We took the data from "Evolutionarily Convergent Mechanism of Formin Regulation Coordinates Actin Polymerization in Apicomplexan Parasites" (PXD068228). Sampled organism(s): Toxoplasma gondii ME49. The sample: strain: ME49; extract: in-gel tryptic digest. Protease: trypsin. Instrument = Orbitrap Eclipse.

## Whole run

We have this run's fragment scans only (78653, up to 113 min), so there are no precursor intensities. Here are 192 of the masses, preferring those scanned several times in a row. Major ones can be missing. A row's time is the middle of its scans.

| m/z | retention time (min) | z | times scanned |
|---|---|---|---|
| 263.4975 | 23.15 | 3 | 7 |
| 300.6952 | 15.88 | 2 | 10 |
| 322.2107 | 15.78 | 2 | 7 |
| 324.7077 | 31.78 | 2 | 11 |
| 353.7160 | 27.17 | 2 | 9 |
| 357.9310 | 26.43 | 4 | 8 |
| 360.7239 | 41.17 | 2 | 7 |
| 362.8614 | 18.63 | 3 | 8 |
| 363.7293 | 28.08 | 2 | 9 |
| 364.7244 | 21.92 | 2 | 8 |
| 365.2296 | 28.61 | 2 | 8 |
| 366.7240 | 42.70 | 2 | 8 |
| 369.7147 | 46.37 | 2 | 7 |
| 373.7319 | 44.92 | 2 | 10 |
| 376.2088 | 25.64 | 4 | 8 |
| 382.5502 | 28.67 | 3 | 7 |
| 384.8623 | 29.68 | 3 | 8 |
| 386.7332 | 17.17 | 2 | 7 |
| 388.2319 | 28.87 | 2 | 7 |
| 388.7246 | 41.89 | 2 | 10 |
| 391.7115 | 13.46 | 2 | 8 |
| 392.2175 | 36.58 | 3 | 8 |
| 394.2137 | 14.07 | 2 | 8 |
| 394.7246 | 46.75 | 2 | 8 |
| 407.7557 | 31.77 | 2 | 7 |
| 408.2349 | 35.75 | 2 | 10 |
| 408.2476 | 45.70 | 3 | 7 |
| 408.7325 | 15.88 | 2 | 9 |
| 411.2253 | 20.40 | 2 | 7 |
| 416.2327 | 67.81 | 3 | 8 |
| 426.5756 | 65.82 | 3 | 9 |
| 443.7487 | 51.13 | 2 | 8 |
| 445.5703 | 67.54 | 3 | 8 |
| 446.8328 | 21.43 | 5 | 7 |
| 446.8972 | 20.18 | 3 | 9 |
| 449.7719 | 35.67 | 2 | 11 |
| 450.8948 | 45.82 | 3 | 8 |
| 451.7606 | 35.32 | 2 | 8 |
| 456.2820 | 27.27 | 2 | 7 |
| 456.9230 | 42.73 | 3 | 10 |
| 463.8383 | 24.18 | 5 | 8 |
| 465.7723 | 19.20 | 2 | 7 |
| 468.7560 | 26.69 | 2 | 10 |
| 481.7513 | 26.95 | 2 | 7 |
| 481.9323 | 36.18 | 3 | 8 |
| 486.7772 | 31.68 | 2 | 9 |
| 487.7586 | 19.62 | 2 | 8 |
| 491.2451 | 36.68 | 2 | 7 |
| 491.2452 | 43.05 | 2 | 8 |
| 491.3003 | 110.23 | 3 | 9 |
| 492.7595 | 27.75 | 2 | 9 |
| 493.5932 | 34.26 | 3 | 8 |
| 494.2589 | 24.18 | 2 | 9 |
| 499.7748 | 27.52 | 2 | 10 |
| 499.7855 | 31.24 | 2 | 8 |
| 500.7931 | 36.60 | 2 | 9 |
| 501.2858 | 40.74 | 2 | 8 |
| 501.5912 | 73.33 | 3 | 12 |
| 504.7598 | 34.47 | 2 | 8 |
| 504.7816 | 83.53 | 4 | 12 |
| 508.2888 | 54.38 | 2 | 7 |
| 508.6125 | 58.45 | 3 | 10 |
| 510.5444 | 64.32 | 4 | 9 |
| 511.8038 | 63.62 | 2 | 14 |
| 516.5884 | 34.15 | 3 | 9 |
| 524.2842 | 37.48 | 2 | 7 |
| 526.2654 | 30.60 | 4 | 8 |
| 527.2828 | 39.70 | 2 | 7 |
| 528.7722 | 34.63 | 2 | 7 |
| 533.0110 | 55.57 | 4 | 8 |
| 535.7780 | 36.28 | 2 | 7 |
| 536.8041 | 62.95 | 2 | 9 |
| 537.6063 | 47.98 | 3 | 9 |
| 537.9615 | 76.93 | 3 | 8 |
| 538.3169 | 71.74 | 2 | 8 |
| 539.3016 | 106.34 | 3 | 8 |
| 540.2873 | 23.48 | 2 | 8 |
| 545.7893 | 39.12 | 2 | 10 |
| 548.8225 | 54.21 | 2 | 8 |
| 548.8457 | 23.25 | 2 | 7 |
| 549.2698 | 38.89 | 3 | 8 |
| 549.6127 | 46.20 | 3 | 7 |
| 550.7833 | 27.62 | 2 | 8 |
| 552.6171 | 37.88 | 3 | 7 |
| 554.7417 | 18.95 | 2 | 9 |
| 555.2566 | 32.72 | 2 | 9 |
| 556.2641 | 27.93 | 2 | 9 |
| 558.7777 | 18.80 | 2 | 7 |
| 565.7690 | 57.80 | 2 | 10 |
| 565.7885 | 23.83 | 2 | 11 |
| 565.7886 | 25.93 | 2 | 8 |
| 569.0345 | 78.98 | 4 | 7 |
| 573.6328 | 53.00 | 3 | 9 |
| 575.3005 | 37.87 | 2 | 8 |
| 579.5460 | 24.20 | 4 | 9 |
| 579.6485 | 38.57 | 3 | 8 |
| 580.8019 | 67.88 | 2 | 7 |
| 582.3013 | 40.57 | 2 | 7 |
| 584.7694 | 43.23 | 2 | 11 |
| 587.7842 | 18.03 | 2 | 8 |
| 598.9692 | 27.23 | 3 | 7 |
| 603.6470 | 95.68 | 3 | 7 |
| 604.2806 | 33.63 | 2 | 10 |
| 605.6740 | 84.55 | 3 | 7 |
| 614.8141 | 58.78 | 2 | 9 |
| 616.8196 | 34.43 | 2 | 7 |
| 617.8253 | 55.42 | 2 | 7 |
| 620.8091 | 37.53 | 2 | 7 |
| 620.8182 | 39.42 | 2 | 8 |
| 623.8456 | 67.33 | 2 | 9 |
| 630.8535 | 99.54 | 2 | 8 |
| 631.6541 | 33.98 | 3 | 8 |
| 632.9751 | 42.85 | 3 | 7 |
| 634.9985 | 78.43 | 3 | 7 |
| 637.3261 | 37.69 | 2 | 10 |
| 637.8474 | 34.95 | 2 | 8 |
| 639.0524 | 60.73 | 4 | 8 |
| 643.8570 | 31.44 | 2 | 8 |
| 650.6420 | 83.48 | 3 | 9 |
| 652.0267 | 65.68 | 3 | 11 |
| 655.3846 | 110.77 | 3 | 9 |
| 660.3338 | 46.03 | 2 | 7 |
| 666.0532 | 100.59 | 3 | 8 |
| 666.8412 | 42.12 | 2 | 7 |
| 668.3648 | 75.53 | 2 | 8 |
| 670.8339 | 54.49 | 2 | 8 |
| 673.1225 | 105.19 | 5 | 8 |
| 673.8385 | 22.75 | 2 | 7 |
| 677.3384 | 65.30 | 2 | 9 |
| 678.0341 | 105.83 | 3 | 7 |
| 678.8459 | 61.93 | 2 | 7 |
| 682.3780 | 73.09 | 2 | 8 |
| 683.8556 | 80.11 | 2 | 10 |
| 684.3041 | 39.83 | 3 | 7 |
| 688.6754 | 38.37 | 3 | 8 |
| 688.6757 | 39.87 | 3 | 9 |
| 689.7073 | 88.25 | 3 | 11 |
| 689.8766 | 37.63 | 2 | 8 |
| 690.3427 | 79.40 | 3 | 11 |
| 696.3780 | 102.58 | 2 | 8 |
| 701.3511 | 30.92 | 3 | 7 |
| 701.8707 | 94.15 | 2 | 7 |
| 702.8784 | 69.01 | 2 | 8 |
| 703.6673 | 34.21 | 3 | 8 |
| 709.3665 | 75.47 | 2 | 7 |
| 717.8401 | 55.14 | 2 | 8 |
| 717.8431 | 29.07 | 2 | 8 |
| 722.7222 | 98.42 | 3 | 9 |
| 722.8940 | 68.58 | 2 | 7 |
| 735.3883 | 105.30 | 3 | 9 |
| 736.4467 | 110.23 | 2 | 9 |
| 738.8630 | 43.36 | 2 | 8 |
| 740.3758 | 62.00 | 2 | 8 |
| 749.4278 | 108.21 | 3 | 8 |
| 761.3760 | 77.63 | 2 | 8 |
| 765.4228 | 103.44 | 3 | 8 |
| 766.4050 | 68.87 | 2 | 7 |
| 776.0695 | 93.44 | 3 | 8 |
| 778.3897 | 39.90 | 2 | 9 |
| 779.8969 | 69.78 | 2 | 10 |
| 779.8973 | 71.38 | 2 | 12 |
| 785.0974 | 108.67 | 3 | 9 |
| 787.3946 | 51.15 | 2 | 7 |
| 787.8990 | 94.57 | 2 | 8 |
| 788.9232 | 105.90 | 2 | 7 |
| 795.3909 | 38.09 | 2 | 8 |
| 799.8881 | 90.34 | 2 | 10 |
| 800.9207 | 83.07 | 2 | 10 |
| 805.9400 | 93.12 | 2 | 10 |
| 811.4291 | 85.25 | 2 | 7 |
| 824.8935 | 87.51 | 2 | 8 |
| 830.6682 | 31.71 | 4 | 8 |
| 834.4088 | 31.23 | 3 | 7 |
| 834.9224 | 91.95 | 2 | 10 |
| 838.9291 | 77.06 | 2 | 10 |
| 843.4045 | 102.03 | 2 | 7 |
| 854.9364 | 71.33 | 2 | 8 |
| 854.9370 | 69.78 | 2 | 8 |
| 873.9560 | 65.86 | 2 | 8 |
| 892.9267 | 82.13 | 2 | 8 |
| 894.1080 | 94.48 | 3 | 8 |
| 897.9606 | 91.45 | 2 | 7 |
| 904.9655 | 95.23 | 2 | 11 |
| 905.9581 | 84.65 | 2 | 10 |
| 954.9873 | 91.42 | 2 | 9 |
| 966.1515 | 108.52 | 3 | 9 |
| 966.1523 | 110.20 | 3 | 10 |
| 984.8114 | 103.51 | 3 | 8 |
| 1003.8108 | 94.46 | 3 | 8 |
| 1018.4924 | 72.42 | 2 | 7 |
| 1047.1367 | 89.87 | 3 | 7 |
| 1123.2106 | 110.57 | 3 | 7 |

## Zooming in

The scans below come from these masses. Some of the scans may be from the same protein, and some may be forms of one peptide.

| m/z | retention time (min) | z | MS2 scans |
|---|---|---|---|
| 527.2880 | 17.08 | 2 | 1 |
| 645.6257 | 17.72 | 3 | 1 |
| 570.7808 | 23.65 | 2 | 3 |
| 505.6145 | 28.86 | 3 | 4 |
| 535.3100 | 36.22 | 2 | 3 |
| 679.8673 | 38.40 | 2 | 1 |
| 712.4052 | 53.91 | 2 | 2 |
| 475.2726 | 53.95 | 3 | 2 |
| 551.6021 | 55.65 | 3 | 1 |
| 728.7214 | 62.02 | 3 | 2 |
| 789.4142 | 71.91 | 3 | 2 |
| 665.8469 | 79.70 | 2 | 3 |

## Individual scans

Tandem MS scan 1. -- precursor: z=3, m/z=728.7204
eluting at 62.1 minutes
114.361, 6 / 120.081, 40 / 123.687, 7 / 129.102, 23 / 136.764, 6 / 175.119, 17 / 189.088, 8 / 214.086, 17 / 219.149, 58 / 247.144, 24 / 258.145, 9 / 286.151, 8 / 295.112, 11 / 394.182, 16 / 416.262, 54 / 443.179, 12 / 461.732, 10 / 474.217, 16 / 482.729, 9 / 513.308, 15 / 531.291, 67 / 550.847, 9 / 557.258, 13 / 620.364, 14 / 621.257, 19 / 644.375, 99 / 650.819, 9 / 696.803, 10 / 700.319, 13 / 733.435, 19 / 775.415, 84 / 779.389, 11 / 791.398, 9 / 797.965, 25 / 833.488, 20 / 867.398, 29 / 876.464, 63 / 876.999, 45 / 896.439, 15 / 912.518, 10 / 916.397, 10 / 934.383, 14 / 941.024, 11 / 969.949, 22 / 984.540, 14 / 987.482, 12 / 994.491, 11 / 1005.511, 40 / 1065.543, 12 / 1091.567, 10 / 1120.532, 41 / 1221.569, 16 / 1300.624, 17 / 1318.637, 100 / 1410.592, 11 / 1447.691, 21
Explained peaks: 175.119 = y1 +R; 513.308 = y10(2+); 620.364 = y12(2+) +VD; 733.435 = y14(2+) +LI; 797.965 = y15(2+) +E; 833.488 = y16(2+) +A; 876.999 = y17(2+) +S; 912.518 = y18(2+) +A; 941.024 = y19(2+) +G; 984.540 = y20(2+) +S; 1005.511 = b21(2+); 791.398 = b16-NH3(2+); 189.088 = a2
Candidate: DTSGASAELIVDTAPK[+42.0470]APAATR [0.35]

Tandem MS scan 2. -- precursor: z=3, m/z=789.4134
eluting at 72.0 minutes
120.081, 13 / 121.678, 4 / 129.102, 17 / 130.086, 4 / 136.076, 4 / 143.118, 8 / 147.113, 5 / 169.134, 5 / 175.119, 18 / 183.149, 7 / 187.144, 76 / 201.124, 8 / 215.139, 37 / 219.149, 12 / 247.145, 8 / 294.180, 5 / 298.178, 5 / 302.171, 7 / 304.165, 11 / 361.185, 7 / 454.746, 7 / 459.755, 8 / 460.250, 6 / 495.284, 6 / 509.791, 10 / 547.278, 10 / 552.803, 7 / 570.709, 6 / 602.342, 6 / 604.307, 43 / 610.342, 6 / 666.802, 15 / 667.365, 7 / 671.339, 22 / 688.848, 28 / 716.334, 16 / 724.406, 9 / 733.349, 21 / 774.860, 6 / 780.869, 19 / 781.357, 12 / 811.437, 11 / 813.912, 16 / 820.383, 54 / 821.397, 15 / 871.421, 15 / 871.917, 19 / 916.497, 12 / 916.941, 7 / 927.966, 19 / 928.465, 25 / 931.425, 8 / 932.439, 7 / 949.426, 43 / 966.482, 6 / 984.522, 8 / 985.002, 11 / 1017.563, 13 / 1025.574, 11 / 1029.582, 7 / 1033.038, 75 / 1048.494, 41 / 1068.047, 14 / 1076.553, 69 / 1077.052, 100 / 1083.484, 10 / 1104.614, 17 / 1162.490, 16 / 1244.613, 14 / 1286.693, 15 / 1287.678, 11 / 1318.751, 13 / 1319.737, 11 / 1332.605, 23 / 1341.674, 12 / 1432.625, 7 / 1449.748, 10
Explained peaks: 175.119 = y1 +R; 304.165 = y2 +E; 361.185 = y3 +G; 460.250 = y4 +V; 547.278 = y5 +S; 604.307 = y6 +G; 733.349 = y7 +E; 820.383 = y8 +S; 949.426 = y9 +E; 1048.494 = y10 +V; 1244.613 = y12 +PV; 1341.674 = y13 +P; 671.339 = y13(2+); 813.912 = y15(2+) +RE; 871.421 = y16(2+) +D; 927.966 = y17(2+) +L; 984.522 = y18(2+) +L; 1033.038 = y19(2+) +P; 1076.553 = y20(2+) +S; 215.139 = b2 +TL; 302.171 = b3 +S; 1025.574 = b9; 610.342 = b11(2+) +PP; 1318.751 = b12 +V; 716.334 = y7-NH3; 931.425 = y9-H2O; 1068.047 = y20-NH3(2+); 1104.614 = b10-H2O; 552.803 = b10-H2O(2+); 187.144 = a2; 201.124 = int(LS); 294.180 = int(PPV); 298.178 = int(LSP); 724.406 = int(PLLDRE); 871.917 = y16(2+) M+1; 928.465 = y17(2+) M+1; 1077.052 = y20(2+) M+1
Candidate: TLSPLLDREPPVVESEGSVGER [0.99]

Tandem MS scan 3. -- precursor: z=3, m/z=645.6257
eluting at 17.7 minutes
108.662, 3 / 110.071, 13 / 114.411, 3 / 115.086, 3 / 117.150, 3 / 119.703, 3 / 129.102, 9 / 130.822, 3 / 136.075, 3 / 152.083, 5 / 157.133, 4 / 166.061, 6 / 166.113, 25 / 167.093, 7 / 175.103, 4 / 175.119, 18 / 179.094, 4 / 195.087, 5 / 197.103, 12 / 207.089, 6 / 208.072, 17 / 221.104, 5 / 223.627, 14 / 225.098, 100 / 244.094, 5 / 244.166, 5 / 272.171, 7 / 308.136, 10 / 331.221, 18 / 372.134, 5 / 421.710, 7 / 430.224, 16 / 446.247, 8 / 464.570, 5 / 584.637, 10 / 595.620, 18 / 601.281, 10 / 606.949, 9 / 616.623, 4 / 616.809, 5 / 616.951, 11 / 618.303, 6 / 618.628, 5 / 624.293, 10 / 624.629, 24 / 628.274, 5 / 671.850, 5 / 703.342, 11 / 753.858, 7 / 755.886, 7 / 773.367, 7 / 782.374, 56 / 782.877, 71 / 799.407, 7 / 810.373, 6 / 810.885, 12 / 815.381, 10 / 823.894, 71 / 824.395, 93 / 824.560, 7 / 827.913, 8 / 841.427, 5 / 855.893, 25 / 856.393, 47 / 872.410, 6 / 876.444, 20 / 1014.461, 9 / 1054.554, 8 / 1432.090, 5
Explained peaks: 175.119 = y1 +R; 331.221 = y2 +R; 166.113 = y2(2+); 446.247 = y3 +D; 223.627 = y3(2+); 618.303 = y5 +GD; 430.224 = y7(2+) +QL; 703.342 = y13(2+); 753.858 = y14(2+) +T; 782.374 = y15(2+) +G; 855.893 = y16(2+) +M[+15.9949]; 225.098 = b2 +SH; 372.134 = b3 +M[+15.9949]; 841.427 = y7-H2O; 421.710 = y7-NH3(2+); 1014.461 = y9-NH3; 773.367 = y15-H2O(2+); 823.894 = y16-CH4SO(2+); 207.089 = b2-H2O; 308.136 = b3-CH4SO; 197.103 = a2; 624.293 = prec-CH4SO(3+); 110.071 = H immonium; 782.877 = y15(2+) M+1; 824.395 = y16-CH4SO(2+) M+1; 856.393 = y16(2+) M+1
Candidate: SHM[+15.9949]GTSSSLGDQLGDDRR [0.99]

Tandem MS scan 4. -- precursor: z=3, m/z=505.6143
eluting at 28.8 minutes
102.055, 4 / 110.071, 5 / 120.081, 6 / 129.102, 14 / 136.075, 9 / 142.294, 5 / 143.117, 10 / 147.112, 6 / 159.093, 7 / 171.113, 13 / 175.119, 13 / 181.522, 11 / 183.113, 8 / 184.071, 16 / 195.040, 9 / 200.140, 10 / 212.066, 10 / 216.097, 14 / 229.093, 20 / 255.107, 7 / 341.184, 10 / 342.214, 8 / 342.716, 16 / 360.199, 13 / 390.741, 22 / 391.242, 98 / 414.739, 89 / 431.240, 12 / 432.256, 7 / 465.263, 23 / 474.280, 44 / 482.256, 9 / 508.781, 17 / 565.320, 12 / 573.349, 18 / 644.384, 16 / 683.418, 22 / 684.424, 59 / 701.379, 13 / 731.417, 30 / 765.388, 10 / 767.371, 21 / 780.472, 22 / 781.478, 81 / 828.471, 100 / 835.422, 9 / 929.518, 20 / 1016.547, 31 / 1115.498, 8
Explained peaks: 175.119 = y1 +R; 474.280 = y4 +GNK; 573.349 = y5 +V; 644.384 = y6 +A; 731.417 = y7 +S; 828.471 = y8 +P; 414.739 = y8(2+); 929.518 = y9 +T; 465.263 = y9(2+); 1016.547 = y10 +S; 508.781 = y10(2+); 565.320 = y11(2+) +L; 701.379 = y14(2+) +GTN; 171.113 = b2 +LG; 482.256 = b5-NH3; 143.117 = a2; 216.097 = int(TN)
Candidate: LGTNLSTPSAVGNKR [0.99]

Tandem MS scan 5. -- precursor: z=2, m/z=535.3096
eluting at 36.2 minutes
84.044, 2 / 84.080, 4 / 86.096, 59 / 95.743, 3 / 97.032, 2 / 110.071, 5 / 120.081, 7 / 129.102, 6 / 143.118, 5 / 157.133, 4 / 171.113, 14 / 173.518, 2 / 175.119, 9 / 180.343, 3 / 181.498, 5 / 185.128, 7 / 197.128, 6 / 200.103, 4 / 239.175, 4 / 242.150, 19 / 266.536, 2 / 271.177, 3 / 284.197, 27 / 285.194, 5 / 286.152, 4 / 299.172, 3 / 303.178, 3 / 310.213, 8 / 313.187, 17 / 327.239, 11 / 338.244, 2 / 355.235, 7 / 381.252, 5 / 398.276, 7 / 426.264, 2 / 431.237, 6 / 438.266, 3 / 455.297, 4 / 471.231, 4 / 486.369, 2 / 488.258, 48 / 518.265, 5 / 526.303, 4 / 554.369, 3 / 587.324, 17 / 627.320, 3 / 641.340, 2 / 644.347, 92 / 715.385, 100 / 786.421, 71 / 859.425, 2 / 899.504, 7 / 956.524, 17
Explained peaks: 175.119 = y1 +R; 303.178 = y2 +Q; 431.237 = y4 +GA; 488.258 = y5 +G; 587.324 = y6 +V; 644.347 = y7 +G; 715.385 = y8 +A; 786.421 = y9 +A; 899.504 = y10 +L; 956.524 = y11 +G; 171.113 = b2 +LG; 284.197 = b3 +L; 355.235 = b4 +A; 286.152 = y2-NH3; 471.231 = y5-NH3; 627.320 = y7-NH3; 143.118 = a2; 327.239 = a4; 526.303 = prec-H2O(2+); 157.133 = int(LA-CO); 185.128 = int(LA); 200.103 = int(AQ); 242.150 = int(GLA); 299.172 = int(AAGV); 313.187 = int(GLAA); 84.044 = Q-NH3 immonium; 86.096 = L/I immonium
Candidate: LGLAAGVGGAQR [0.99]

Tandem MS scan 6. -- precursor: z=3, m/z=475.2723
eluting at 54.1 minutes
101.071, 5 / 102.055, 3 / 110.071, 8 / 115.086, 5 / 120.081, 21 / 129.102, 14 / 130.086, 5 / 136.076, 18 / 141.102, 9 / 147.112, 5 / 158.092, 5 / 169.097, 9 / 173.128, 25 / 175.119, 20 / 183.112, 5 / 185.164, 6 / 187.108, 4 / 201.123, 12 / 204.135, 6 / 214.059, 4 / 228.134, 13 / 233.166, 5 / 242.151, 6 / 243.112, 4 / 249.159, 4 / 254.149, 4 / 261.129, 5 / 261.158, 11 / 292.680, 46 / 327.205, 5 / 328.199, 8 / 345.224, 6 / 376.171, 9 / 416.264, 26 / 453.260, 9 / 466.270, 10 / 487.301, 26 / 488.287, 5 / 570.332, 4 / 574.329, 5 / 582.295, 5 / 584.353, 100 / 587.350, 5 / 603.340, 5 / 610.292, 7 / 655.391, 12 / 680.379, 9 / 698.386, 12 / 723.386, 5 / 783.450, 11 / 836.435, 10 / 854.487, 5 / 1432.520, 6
Explained peaks: 175.119 = y1 +R; 345.224 = y3 +GL; 416.264 = y4 +A; 487.301 = y5 +A; 584.353 = y6 +P; 292.680 = y6(2+); 655.391 = y7 +A; 328.199 = y7(2+); 783.450 = y9 +GA; 854.487 = y10 +A; 201.123 = b2 +TV; 570.332 = b6; 698.386 = b8 +AG; 158.092 = y1-NH3; 183.112 = b2-H2O; 680.379 = b8-H2O; 173.128 = a2; 141.102 = int(AP-CO); 169.097 = int(AP); 228.134 = int(VQ); 242.151 = int(GLA); 101.071 = Q immonium
Candidate: TVQGLAAGAAPAAGLR [0.99]

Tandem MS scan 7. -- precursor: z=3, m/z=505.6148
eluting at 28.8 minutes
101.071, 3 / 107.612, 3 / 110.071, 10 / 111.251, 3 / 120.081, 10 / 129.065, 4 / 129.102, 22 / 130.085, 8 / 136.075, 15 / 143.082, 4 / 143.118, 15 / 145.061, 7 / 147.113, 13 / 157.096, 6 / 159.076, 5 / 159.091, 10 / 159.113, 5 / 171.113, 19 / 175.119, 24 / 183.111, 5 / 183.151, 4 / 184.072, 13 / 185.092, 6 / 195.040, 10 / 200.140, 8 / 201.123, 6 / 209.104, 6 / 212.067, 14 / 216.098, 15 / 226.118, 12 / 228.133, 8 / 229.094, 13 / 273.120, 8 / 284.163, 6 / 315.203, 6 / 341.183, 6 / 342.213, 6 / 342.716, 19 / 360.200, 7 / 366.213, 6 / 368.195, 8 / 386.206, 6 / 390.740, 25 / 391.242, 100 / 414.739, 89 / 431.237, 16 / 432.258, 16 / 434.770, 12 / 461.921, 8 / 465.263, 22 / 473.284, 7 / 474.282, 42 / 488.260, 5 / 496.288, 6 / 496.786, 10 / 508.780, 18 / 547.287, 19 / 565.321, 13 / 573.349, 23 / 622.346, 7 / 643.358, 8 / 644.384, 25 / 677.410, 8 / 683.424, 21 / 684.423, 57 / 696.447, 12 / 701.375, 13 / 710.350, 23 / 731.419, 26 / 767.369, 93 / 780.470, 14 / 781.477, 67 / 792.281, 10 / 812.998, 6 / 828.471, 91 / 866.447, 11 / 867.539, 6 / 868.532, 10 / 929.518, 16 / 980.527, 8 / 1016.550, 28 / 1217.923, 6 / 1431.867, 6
The same precursor as scan 4 and at about the same time. Shared peaks include that scan's y8, y8(2+), y9, y9(2+), y10, y10(2+), y11(2+) and y14(2+).
Explained peaks: 175.119 = y1 +R; 474.282 = y4 +GNK; 573.349 = y5 +V; 644.384 = y6 +A; 731.419 = y7 +S; 366.213 = y7(2+); 828.471 = y8 +P; 414.739 = y8(2+); 929.518 = y9 +T; 465.263 = y9(2+); 1016.550 = y10 +S; 508.780 = y10(2+); 565.321 = y11(2+) +L; 622.346 = y12(2+) +N; 701.375 = y14(2+) +GT; 171.113 = b2 +LG; 386.206 = b4 +TN; 368.195 = b4-H2O; 143.118 = a2; 228.133 = int(AVG); 273.120 = int(GTN)
Candidate: LGTNLSTPSAVGNKR [0.99]
Probable second peptide in the scan: NNPPLLGQR (2+), giving 229.094 = b2; 360.200 = y3; 473.284 = y4; 683.424 = y6; 780.470 = y7

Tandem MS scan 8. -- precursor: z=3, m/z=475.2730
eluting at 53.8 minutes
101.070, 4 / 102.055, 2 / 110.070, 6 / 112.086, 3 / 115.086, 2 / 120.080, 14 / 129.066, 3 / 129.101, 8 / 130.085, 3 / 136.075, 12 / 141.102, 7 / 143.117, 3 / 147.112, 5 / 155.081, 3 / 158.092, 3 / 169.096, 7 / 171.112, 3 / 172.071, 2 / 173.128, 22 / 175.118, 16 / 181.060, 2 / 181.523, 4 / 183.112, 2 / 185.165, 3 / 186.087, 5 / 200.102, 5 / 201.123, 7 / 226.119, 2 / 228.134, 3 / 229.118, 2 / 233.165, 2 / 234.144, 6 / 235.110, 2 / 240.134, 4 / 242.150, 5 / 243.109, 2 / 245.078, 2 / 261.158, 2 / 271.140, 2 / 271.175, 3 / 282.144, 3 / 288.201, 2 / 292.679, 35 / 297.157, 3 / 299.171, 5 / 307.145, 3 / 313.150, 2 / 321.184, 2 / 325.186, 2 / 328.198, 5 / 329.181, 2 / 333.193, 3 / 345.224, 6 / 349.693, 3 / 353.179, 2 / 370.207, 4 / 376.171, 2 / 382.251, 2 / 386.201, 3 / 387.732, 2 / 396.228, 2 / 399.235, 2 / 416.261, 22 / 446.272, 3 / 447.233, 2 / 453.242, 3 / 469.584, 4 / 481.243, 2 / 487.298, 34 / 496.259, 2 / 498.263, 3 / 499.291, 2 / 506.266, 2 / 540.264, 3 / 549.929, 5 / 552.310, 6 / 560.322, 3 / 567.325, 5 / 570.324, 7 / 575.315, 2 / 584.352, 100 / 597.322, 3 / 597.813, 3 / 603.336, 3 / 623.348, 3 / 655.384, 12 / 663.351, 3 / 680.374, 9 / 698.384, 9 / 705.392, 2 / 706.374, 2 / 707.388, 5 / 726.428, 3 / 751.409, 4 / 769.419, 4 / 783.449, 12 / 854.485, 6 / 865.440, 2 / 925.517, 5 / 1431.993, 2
Same precursor as scan 6 and at about the same time. Shared peaks include scan 6's y4, y5, y6, y6(2+), y7, y7(2+), y9 and y10.
Explained peaks: 175.118 = y1 +R; 288.201 = y2 +L; 345.224 = y3 +G; 416.261 = y4 +A; 487.298 = y5 +A; 584.352 = y6 +P; 292.679 = y6(2+); 655.384 = y7 +A; 328.198 = y7(2+); 726.428 = y8 +A; 783.449 = y9 +G; 854.485 = y10 +A; 925.517 = y11 +A; 201.123 = b2 +TV; 329.181 = b3 +Q; 386.201 = b4 +G; 499.291 = b5 +L; 570.324 = b6 +A; 698.384 = b8 +AG; 769.419 = b9 +A; 158.092 = y1-NH3; 271.175 = y2-NH3; 399.235 = y4-NH3; 567.325 = y6-NH3; 183.112 = b2-H2O; 552.310 = b6-H2O; 623.348 = b7-H2O; 680.374 = b8-H2O; 751.409 = b9-H2O; 173.128 = a2; 129.066 = int(AG); 141.102 = int(AP-CO); 143.117 = int(GL-CO); 169.096 = int(AP); 171.112 = int(GL); 186.087 = int(QG); 200.102 = int(AAG); 228.134 = int(VQ); 240.134 = int(AAP); 242.150 = int(GLA); 271.140 = int(AAGA); 297.157 = int(GAAP); 299.171 = int(QGL); 370.207 = int(QGLA); 101.070 = Q immonium; 112.086 = R-NH3 immonium
Candidate: TVQGLAAGAAPAAGLR [0.99]

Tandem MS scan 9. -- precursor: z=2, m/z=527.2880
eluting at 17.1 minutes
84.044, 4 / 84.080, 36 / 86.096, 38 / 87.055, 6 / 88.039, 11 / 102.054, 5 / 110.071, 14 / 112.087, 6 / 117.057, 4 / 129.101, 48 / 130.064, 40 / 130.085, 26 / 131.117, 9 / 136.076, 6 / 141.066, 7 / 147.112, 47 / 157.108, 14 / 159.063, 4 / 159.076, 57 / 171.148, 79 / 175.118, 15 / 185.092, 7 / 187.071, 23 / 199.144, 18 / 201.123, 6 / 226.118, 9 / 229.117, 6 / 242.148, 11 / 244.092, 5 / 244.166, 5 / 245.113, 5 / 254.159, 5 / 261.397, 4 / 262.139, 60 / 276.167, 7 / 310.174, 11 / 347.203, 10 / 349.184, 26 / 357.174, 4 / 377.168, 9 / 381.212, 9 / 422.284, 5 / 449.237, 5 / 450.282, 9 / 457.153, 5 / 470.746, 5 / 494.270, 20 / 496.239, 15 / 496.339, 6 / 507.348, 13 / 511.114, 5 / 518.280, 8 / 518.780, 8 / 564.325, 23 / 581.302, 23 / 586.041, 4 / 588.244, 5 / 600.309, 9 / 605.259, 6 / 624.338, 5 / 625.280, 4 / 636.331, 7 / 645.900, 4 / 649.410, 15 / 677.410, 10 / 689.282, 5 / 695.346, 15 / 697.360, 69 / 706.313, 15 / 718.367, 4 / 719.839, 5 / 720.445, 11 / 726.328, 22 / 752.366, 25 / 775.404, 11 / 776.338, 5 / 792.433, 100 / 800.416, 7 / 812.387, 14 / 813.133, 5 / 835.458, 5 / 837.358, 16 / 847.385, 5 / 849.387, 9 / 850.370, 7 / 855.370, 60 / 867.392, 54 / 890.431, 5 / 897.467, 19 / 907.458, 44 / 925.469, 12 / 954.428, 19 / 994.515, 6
Explained peaks: 147.112 = y1 +K; 262.139 = y2 +D; 377.168 = y3 +D; 800.416 = y7; 897.467 = y8 +P; 449.237 = y8(2+); 254.159 = b2 +RP; 450.282 = b4 +PV; 564.325 = b5 +N; 677.410 = b6 +L; 792.433 = b7 +D; 907.458 = b8 +D; 129.101 = y1-H2O; 130.085 = y1-NH3; 245.113 = y2-NH3; 775.404 = b7-NH3; 890.431 = b8-NH3; 422.284 = a4; 649.410 = a6; 518.280 = prec-H2O(2+); 518.780 = prec-NH3(2+); 636.331 = int(PPVNLD); 84.080 = K-NH3 immonium; 86.096 = L/I immonium; 87.055 = N immonium; 88.039 = D immonium; 112.087 = R-NH3 immonium
Candidate: RPPVNLDDK [0.99]

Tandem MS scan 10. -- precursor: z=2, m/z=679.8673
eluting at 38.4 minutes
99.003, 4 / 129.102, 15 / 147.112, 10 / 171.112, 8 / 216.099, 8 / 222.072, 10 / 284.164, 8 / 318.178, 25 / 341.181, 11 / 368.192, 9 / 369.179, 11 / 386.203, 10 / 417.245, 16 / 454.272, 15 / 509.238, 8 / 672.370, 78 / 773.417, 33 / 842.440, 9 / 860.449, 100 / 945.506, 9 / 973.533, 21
Compared with scan 4, the neutral mass is about 156.10 Da lighter. Shared peaks include scan 4's b2. Moved by the same mass: scan 4's y4 to 318.178 (y3 here), y5 to 417.245 (y4 here), y8 to 672.370 (y7 here), y9 to 773.417 (y8 here), y10 to 860.449 (y9 here).
Explained peaks: 147.112 = y1 +K; 318.178 = y3 +GN; 417.245 = y4 +V; 672.370 = y7 +PSA; 773.417 = y8 +T; 860.449 = y9 +S; 973.533 = y10 +L; 171.112 = b2 +LG; 386.203 = b4 +TN; 129.102 = y1-H2O; 842.440 = y9-H2O; 368.192 = b4-H2O; 369.179 = b4-NH3; 216.099 = int(TN)
Candidate: LGTNLSTPSAVGNK [0.99]

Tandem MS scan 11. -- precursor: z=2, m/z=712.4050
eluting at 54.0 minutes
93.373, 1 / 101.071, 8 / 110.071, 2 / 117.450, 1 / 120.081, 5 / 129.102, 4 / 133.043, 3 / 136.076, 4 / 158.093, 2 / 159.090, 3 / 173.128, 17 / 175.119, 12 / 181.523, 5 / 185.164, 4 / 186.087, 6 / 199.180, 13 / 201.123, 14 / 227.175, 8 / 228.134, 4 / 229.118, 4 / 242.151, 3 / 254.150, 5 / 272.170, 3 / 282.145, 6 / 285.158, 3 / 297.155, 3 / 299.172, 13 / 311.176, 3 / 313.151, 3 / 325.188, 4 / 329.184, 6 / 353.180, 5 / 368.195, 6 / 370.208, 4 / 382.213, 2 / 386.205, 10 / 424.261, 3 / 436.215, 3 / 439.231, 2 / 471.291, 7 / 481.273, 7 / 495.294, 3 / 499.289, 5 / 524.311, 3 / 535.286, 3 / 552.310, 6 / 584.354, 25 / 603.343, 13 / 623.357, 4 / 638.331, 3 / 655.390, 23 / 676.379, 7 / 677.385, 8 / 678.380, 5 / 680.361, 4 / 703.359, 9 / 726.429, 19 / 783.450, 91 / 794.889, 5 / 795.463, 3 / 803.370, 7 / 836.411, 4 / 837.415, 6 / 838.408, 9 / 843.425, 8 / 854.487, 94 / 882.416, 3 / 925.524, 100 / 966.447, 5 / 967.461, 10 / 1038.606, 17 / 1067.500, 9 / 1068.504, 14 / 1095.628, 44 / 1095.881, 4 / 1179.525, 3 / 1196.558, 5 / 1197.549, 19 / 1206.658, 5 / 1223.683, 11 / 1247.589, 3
The same neutral mass as scan 6, in a different charge state and at about the same time. The peaks in common include scan 6's b2, y1, y6, y7, y9 and y10.
Explained peaks: 175.119 = y1 +R; 584.354 = y6; 655.390 = y7 +A; 726.429 = y8 +A; 783.450 = y9 +G; 854.487 = y10 +A; 925.524 = y11 +A; 1038.606 = y12 +L; 1095.628 = y13 +G; 1223.683 = y14 +Q; 201.123 = b2 +TV; 329.184 = b3 +Q; 386.205 = b4 +G; 499.289 = b5 +L; 158.093 = y1-NH3; 1206.658 = y14-NH3; 311.176 = b3-H2O; 368.195 = b4-H2O; 481.273 = b5-H2O; 552.310 = b6-H2O; 623.357 = b7-H2O; 173.128 = a2; 471.291 = a5; 186.087 = int(QG); 228.134 = int(VQ); 242.151 = int(GLA); 285.158 = int(VQG); 297.155 = int(GAAP); 299.172 = int(QGL); 370.208 = int(QGLA); 101.071 = Q immonium
Candidate: TVQGLAAGAAPAAGLR [0.99]

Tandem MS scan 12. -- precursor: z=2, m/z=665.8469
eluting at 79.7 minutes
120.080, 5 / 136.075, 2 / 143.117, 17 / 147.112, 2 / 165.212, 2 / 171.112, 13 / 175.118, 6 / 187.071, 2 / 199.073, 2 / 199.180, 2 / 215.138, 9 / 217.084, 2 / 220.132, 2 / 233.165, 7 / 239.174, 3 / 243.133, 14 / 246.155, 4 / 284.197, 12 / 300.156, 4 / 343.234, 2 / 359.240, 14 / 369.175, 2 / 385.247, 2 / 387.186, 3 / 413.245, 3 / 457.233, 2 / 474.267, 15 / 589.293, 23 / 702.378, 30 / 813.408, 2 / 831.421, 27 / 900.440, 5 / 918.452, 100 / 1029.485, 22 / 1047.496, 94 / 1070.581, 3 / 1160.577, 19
Explained peaks: 175.118 = y1 +R; 246.155 = y2 +A; 359.240 = y3 +I; 474.267 = y4 +D; 589.293 = y5 +D; 702.378 = y6 +I; 831.421 = y7 +E; 918.452 = y8 +S; 1047.496 = y9 +E; 1160.577 = y10 +I; 171.112 = b2 +GL; 284.197 = b3 +I; 813.408 = y7-H2O; 900.440 = y8-H2O; 1029.485 = y9-H2O; 143.117 = a2; 199.073 = int(ES-H2O); 215.138 = int(IE-CO); 217.084 = int(ES); 243.133 = int(IE); 300.156 = int(DIA)
Candidate: GLIESEIDDIAR [0.99]

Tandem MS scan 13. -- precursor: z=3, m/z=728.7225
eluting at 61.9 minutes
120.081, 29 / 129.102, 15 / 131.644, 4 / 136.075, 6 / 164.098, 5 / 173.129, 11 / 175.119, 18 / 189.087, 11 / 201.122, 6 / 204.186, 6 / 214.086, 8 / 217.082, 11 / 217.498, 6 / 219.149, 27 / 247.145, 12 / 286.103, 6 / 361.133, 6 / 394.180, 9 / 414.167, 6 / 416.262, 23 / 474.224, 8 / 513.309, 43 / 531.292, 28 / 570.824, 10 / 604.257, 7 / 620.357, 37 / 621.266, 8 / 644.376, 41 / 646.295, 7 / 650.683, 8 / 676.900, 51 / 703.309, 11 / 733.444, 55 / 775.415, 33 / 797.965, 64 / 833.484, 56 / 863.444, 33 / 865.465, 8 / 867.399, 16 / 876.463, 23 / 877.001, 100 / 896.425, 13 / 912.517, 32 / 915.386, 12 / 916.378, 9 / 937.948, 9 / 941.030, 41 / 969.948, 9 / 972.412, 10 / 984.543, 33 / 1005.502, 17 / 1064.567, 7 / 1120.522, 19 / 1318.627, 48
Explained peaks: 175.119 = y1 +R; 513.309 = y10(2+); 570.824 = y11(2+) +D; 620.357 = y12(2+) +V; 676.900 = y13(2+) +I; 733.444 = y14(2+) +L; 797.965 = y15(2+) +E; 833.484 = y16(2+) +A; 877.001 = y17(2+) +S; 912.517 = y18(2+) +A; 941.030 = y19(2+) +G; 984.543 = y20(2+) +S; 217.082 = b2 +DT; 361.133 = b4 +SG; 286.103 = b3-H2O; 414.167 = b5-H2O; 189.087 = a2
Candidate: DTSGASAELIVDTAPK[+42.0470]APAATR [0.75]

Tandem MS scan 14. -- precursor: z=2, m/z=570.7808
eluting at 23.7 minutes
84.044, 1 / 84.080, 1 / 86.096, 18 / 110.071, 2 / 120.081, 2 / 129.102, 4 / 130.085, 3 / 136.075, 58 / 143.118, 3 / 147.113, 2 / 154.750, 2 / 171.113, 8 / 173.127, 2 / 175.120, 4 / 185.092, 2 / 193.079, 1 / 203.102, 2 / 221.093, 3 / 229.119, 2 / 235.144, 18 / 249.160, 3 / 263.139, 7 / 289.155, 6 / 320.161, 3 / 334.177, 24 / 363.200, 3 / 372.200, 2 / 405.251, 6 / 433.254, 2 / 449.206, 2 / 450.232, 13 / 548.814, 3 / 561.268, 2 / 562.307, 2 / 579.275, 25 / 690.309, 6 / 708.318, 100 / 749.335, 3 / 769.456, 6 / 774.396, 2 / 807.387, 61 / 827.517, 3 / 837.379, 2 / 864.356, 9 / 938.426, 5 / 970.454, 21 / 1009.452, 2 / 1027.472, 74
Explained peaks: 175.120 = y1 +R; 363.200 = y3 +TS; 450.232 = y4 +S; 579.275 = y5 +E; 708.318 = y6 +E; 807.387 = y7 +V; 970.454 = y8 +Y; 1027.472 = y9 +G; 171.113 = b2 +IG; 334.177 = b3 +Y; 561.268 = y5-H2O; 690.309 = y6-H2O; 1009.452 = y9-H2O; 143.118 = a2; 221.093 = int(GY); 229.119 = int(VE); 235.144 = int(YV-CO); 263.139 = int(YV); 320.161 = int(GYV); 449.206 = int(GYVE); 84.044 = E-H2O immonium; 86.096 = L/I immonium; 136.075 = Y immonium
Candidate: IGYVEESTSR [0.99]

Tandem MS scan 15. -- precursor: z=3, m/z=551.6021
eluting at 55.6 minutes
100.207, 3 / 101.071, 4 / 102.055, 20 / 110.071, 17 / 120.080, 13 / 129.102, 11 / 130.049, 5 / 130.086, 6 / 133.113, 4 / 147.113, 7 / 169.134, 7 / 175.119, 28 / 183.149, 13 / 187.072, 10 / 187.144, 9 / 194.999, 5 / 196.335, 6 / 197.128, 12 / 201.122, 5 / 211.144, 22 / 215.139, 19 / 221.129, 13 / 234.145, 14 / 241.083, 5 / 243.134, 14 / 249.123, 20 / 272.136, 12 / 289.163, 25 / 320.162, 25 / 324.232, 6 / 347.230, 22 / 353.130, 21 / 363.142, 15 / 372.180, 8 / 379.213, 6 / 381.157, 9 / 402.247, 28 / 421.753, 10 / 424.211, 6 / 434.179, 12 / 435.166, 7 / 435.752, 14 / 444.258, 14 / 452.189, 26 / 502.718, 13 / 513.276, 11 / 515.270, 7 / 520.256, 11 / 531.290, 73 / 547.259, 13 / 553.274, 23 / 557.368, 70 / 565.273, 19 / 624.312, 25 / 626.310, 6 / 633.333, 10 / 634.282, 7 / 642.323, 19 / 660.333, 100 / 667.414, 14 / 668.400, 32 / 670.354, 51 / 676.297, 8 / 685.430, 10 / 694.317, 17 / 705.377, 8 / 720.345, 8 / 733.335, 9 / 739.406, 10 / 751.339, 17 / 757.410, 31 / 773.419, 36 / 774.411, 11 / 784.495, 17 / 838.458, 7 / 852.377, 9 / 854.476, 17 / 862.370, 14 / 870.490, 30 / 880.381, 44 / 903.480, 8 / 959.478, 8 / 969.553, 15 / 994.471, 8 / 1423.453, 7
Explained peaks: 175.119 = y1 +R; 289.163 = y2 +N; 402.247 = y3 +L; 531.290 = y4 +E; 660.333 = y5 +E; 773.419 = y6 +L; 959.478 = y8 +GE; 381.157 = b3 +ENH; 452.189 = b4 +A; 565.273 = b5 +L; 694.317 = b6 +E; 751.339 = b7 +G; 880.381 = b8 +E; 272.136 = y2-NH3; 513.276 = y4-H2O; 642.323 = y5-H2O; 363.142 = b3-H2O; 434.179 = b4-H2O; 435.166 = b4-NH3; 547.259 = b5-H2O; 733.335 = b7-H2O; 862.370 = b8-H2O; 102.055 = a1; 187.072 = int(EG); 215.139 = int(LE-CO); 243.134 = int(LE); 372.180 = int(ELE); 110.071 = H immonium
Candidate: ENHALEGELEELNR [0.99]

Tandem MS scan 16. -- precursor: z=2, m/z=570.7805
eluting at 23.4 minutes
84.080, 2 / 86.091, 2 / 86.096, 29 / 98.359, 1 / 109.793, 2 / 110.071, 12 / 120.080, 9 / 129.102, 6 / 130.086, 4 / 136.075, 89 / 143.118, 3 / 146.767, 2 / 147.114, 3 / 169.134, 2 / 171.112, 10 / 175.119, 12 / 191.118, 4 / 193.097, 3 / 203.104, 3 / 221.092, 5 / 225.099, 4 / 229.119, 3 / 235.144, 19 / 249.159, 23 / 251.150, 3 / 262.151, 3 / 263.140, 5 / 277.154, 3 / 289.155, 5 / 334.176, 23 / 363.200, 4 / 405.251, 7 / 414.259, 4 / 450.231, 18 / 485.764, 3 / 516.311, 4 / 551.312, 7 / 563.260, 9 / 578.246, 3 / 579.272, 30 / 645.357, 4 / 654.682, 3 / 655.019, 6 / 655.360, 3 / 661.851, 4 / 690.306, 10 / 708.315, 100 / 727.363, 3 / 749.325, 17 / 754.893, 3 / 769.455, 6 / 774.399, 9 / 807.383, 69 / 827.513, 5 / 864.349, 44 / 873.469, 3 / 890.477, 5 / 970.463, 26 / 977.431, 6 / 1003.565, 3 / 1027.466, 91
The same precursor as scan 14 and at about the same time. The peaks in common include scan 14's b3, y1, y3, y4, y5, y6, y7 and y9.
Explained peaks: 175.119 = y1 +R; 262.151 = y2 +S; 363.200 = y3 +T; 450.231 = y4 +S; 579.272 = y5 +E; 708.315 = y6 +E; 807.383 = y7 +V; 1027.466 = y9 +GY; 171.112 = b2 +IG; 334.176 = b3 +Y; 690.306 = y6-H2O; 143.118 = a2; 193.097 = int(GY-CO); 221.092 = int(GY); 229.119 = int(VE); 235.144 = int(YV-CO); 263.140 = int(YV); 86.096 = L/I immonium; 136.075 = Y immonium
Candidate: IGYVEESTSR [0.99]
Probable second peptide in the scan: TTGEHSKPVEELVER (3+), giving 203.104 = b2; 516.311 = y4; 645.357 = y5; 774.399 = y6; 873.469 = y7

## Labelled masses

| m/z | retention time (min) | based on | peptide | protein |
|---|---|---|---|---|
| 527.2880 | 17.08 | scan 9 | RPPVNLDDK | TGRH88_015880 |
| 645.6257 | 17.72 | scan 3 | SHM[+15.9949]GTSSSLGDQLGDDRR | TGRH88_015880 |
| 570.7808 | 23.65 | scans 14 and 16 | IGYVEESTSR | TGRH88_015880 |
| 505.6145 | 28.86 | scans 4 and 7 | LGTNLSTPSAVGNKR | TGRH88_015880 |
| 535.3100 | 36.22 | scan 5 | LGLAAGVGGAQR | TGRH88_015880 |
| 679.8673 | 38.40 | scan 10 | LGTNLSTPSAVGNK | TGRH88_015880 |
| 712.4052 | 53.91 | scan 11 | TVQGLAAGAAPAAGLR | TGRH88_015880 |
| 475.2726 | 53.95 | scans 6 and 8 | TVQGLAAGAAPAAGLR | TGRH88_015880 |
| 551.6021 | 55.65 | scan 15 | ENHALEGELEELNR | TGRH88_015880 |
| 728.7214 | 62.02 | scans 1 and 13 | DTSGASAELIVDTAPK[+42.0470]APAATR (uncertain) | TGRH88_015880, if the peptide is right |
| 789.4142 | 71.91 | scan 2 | TLSPLLDREPPVVESEGSVGER | TGRH88_015880 |
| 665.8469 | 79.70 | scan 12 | GLIESEIDDIAR | TGRH88_015880 |

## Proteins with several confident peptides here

- Scans 2, 3, 4, 5, 6, 7, 8, 9, 10, 11, 12, 14, 15 and 16: 10 peptides of Cysteine repeat modular protein B (TGRH88_015880, A0A7J6KC99). These scans cover residues 7180-7193, 7234-7245, 7288-7297, 7317-7325, 7330-7341, 7371-7404, 7408-7422 and 7449-7470 of its 7603 residues. Scans 1 and 13 may belong here too.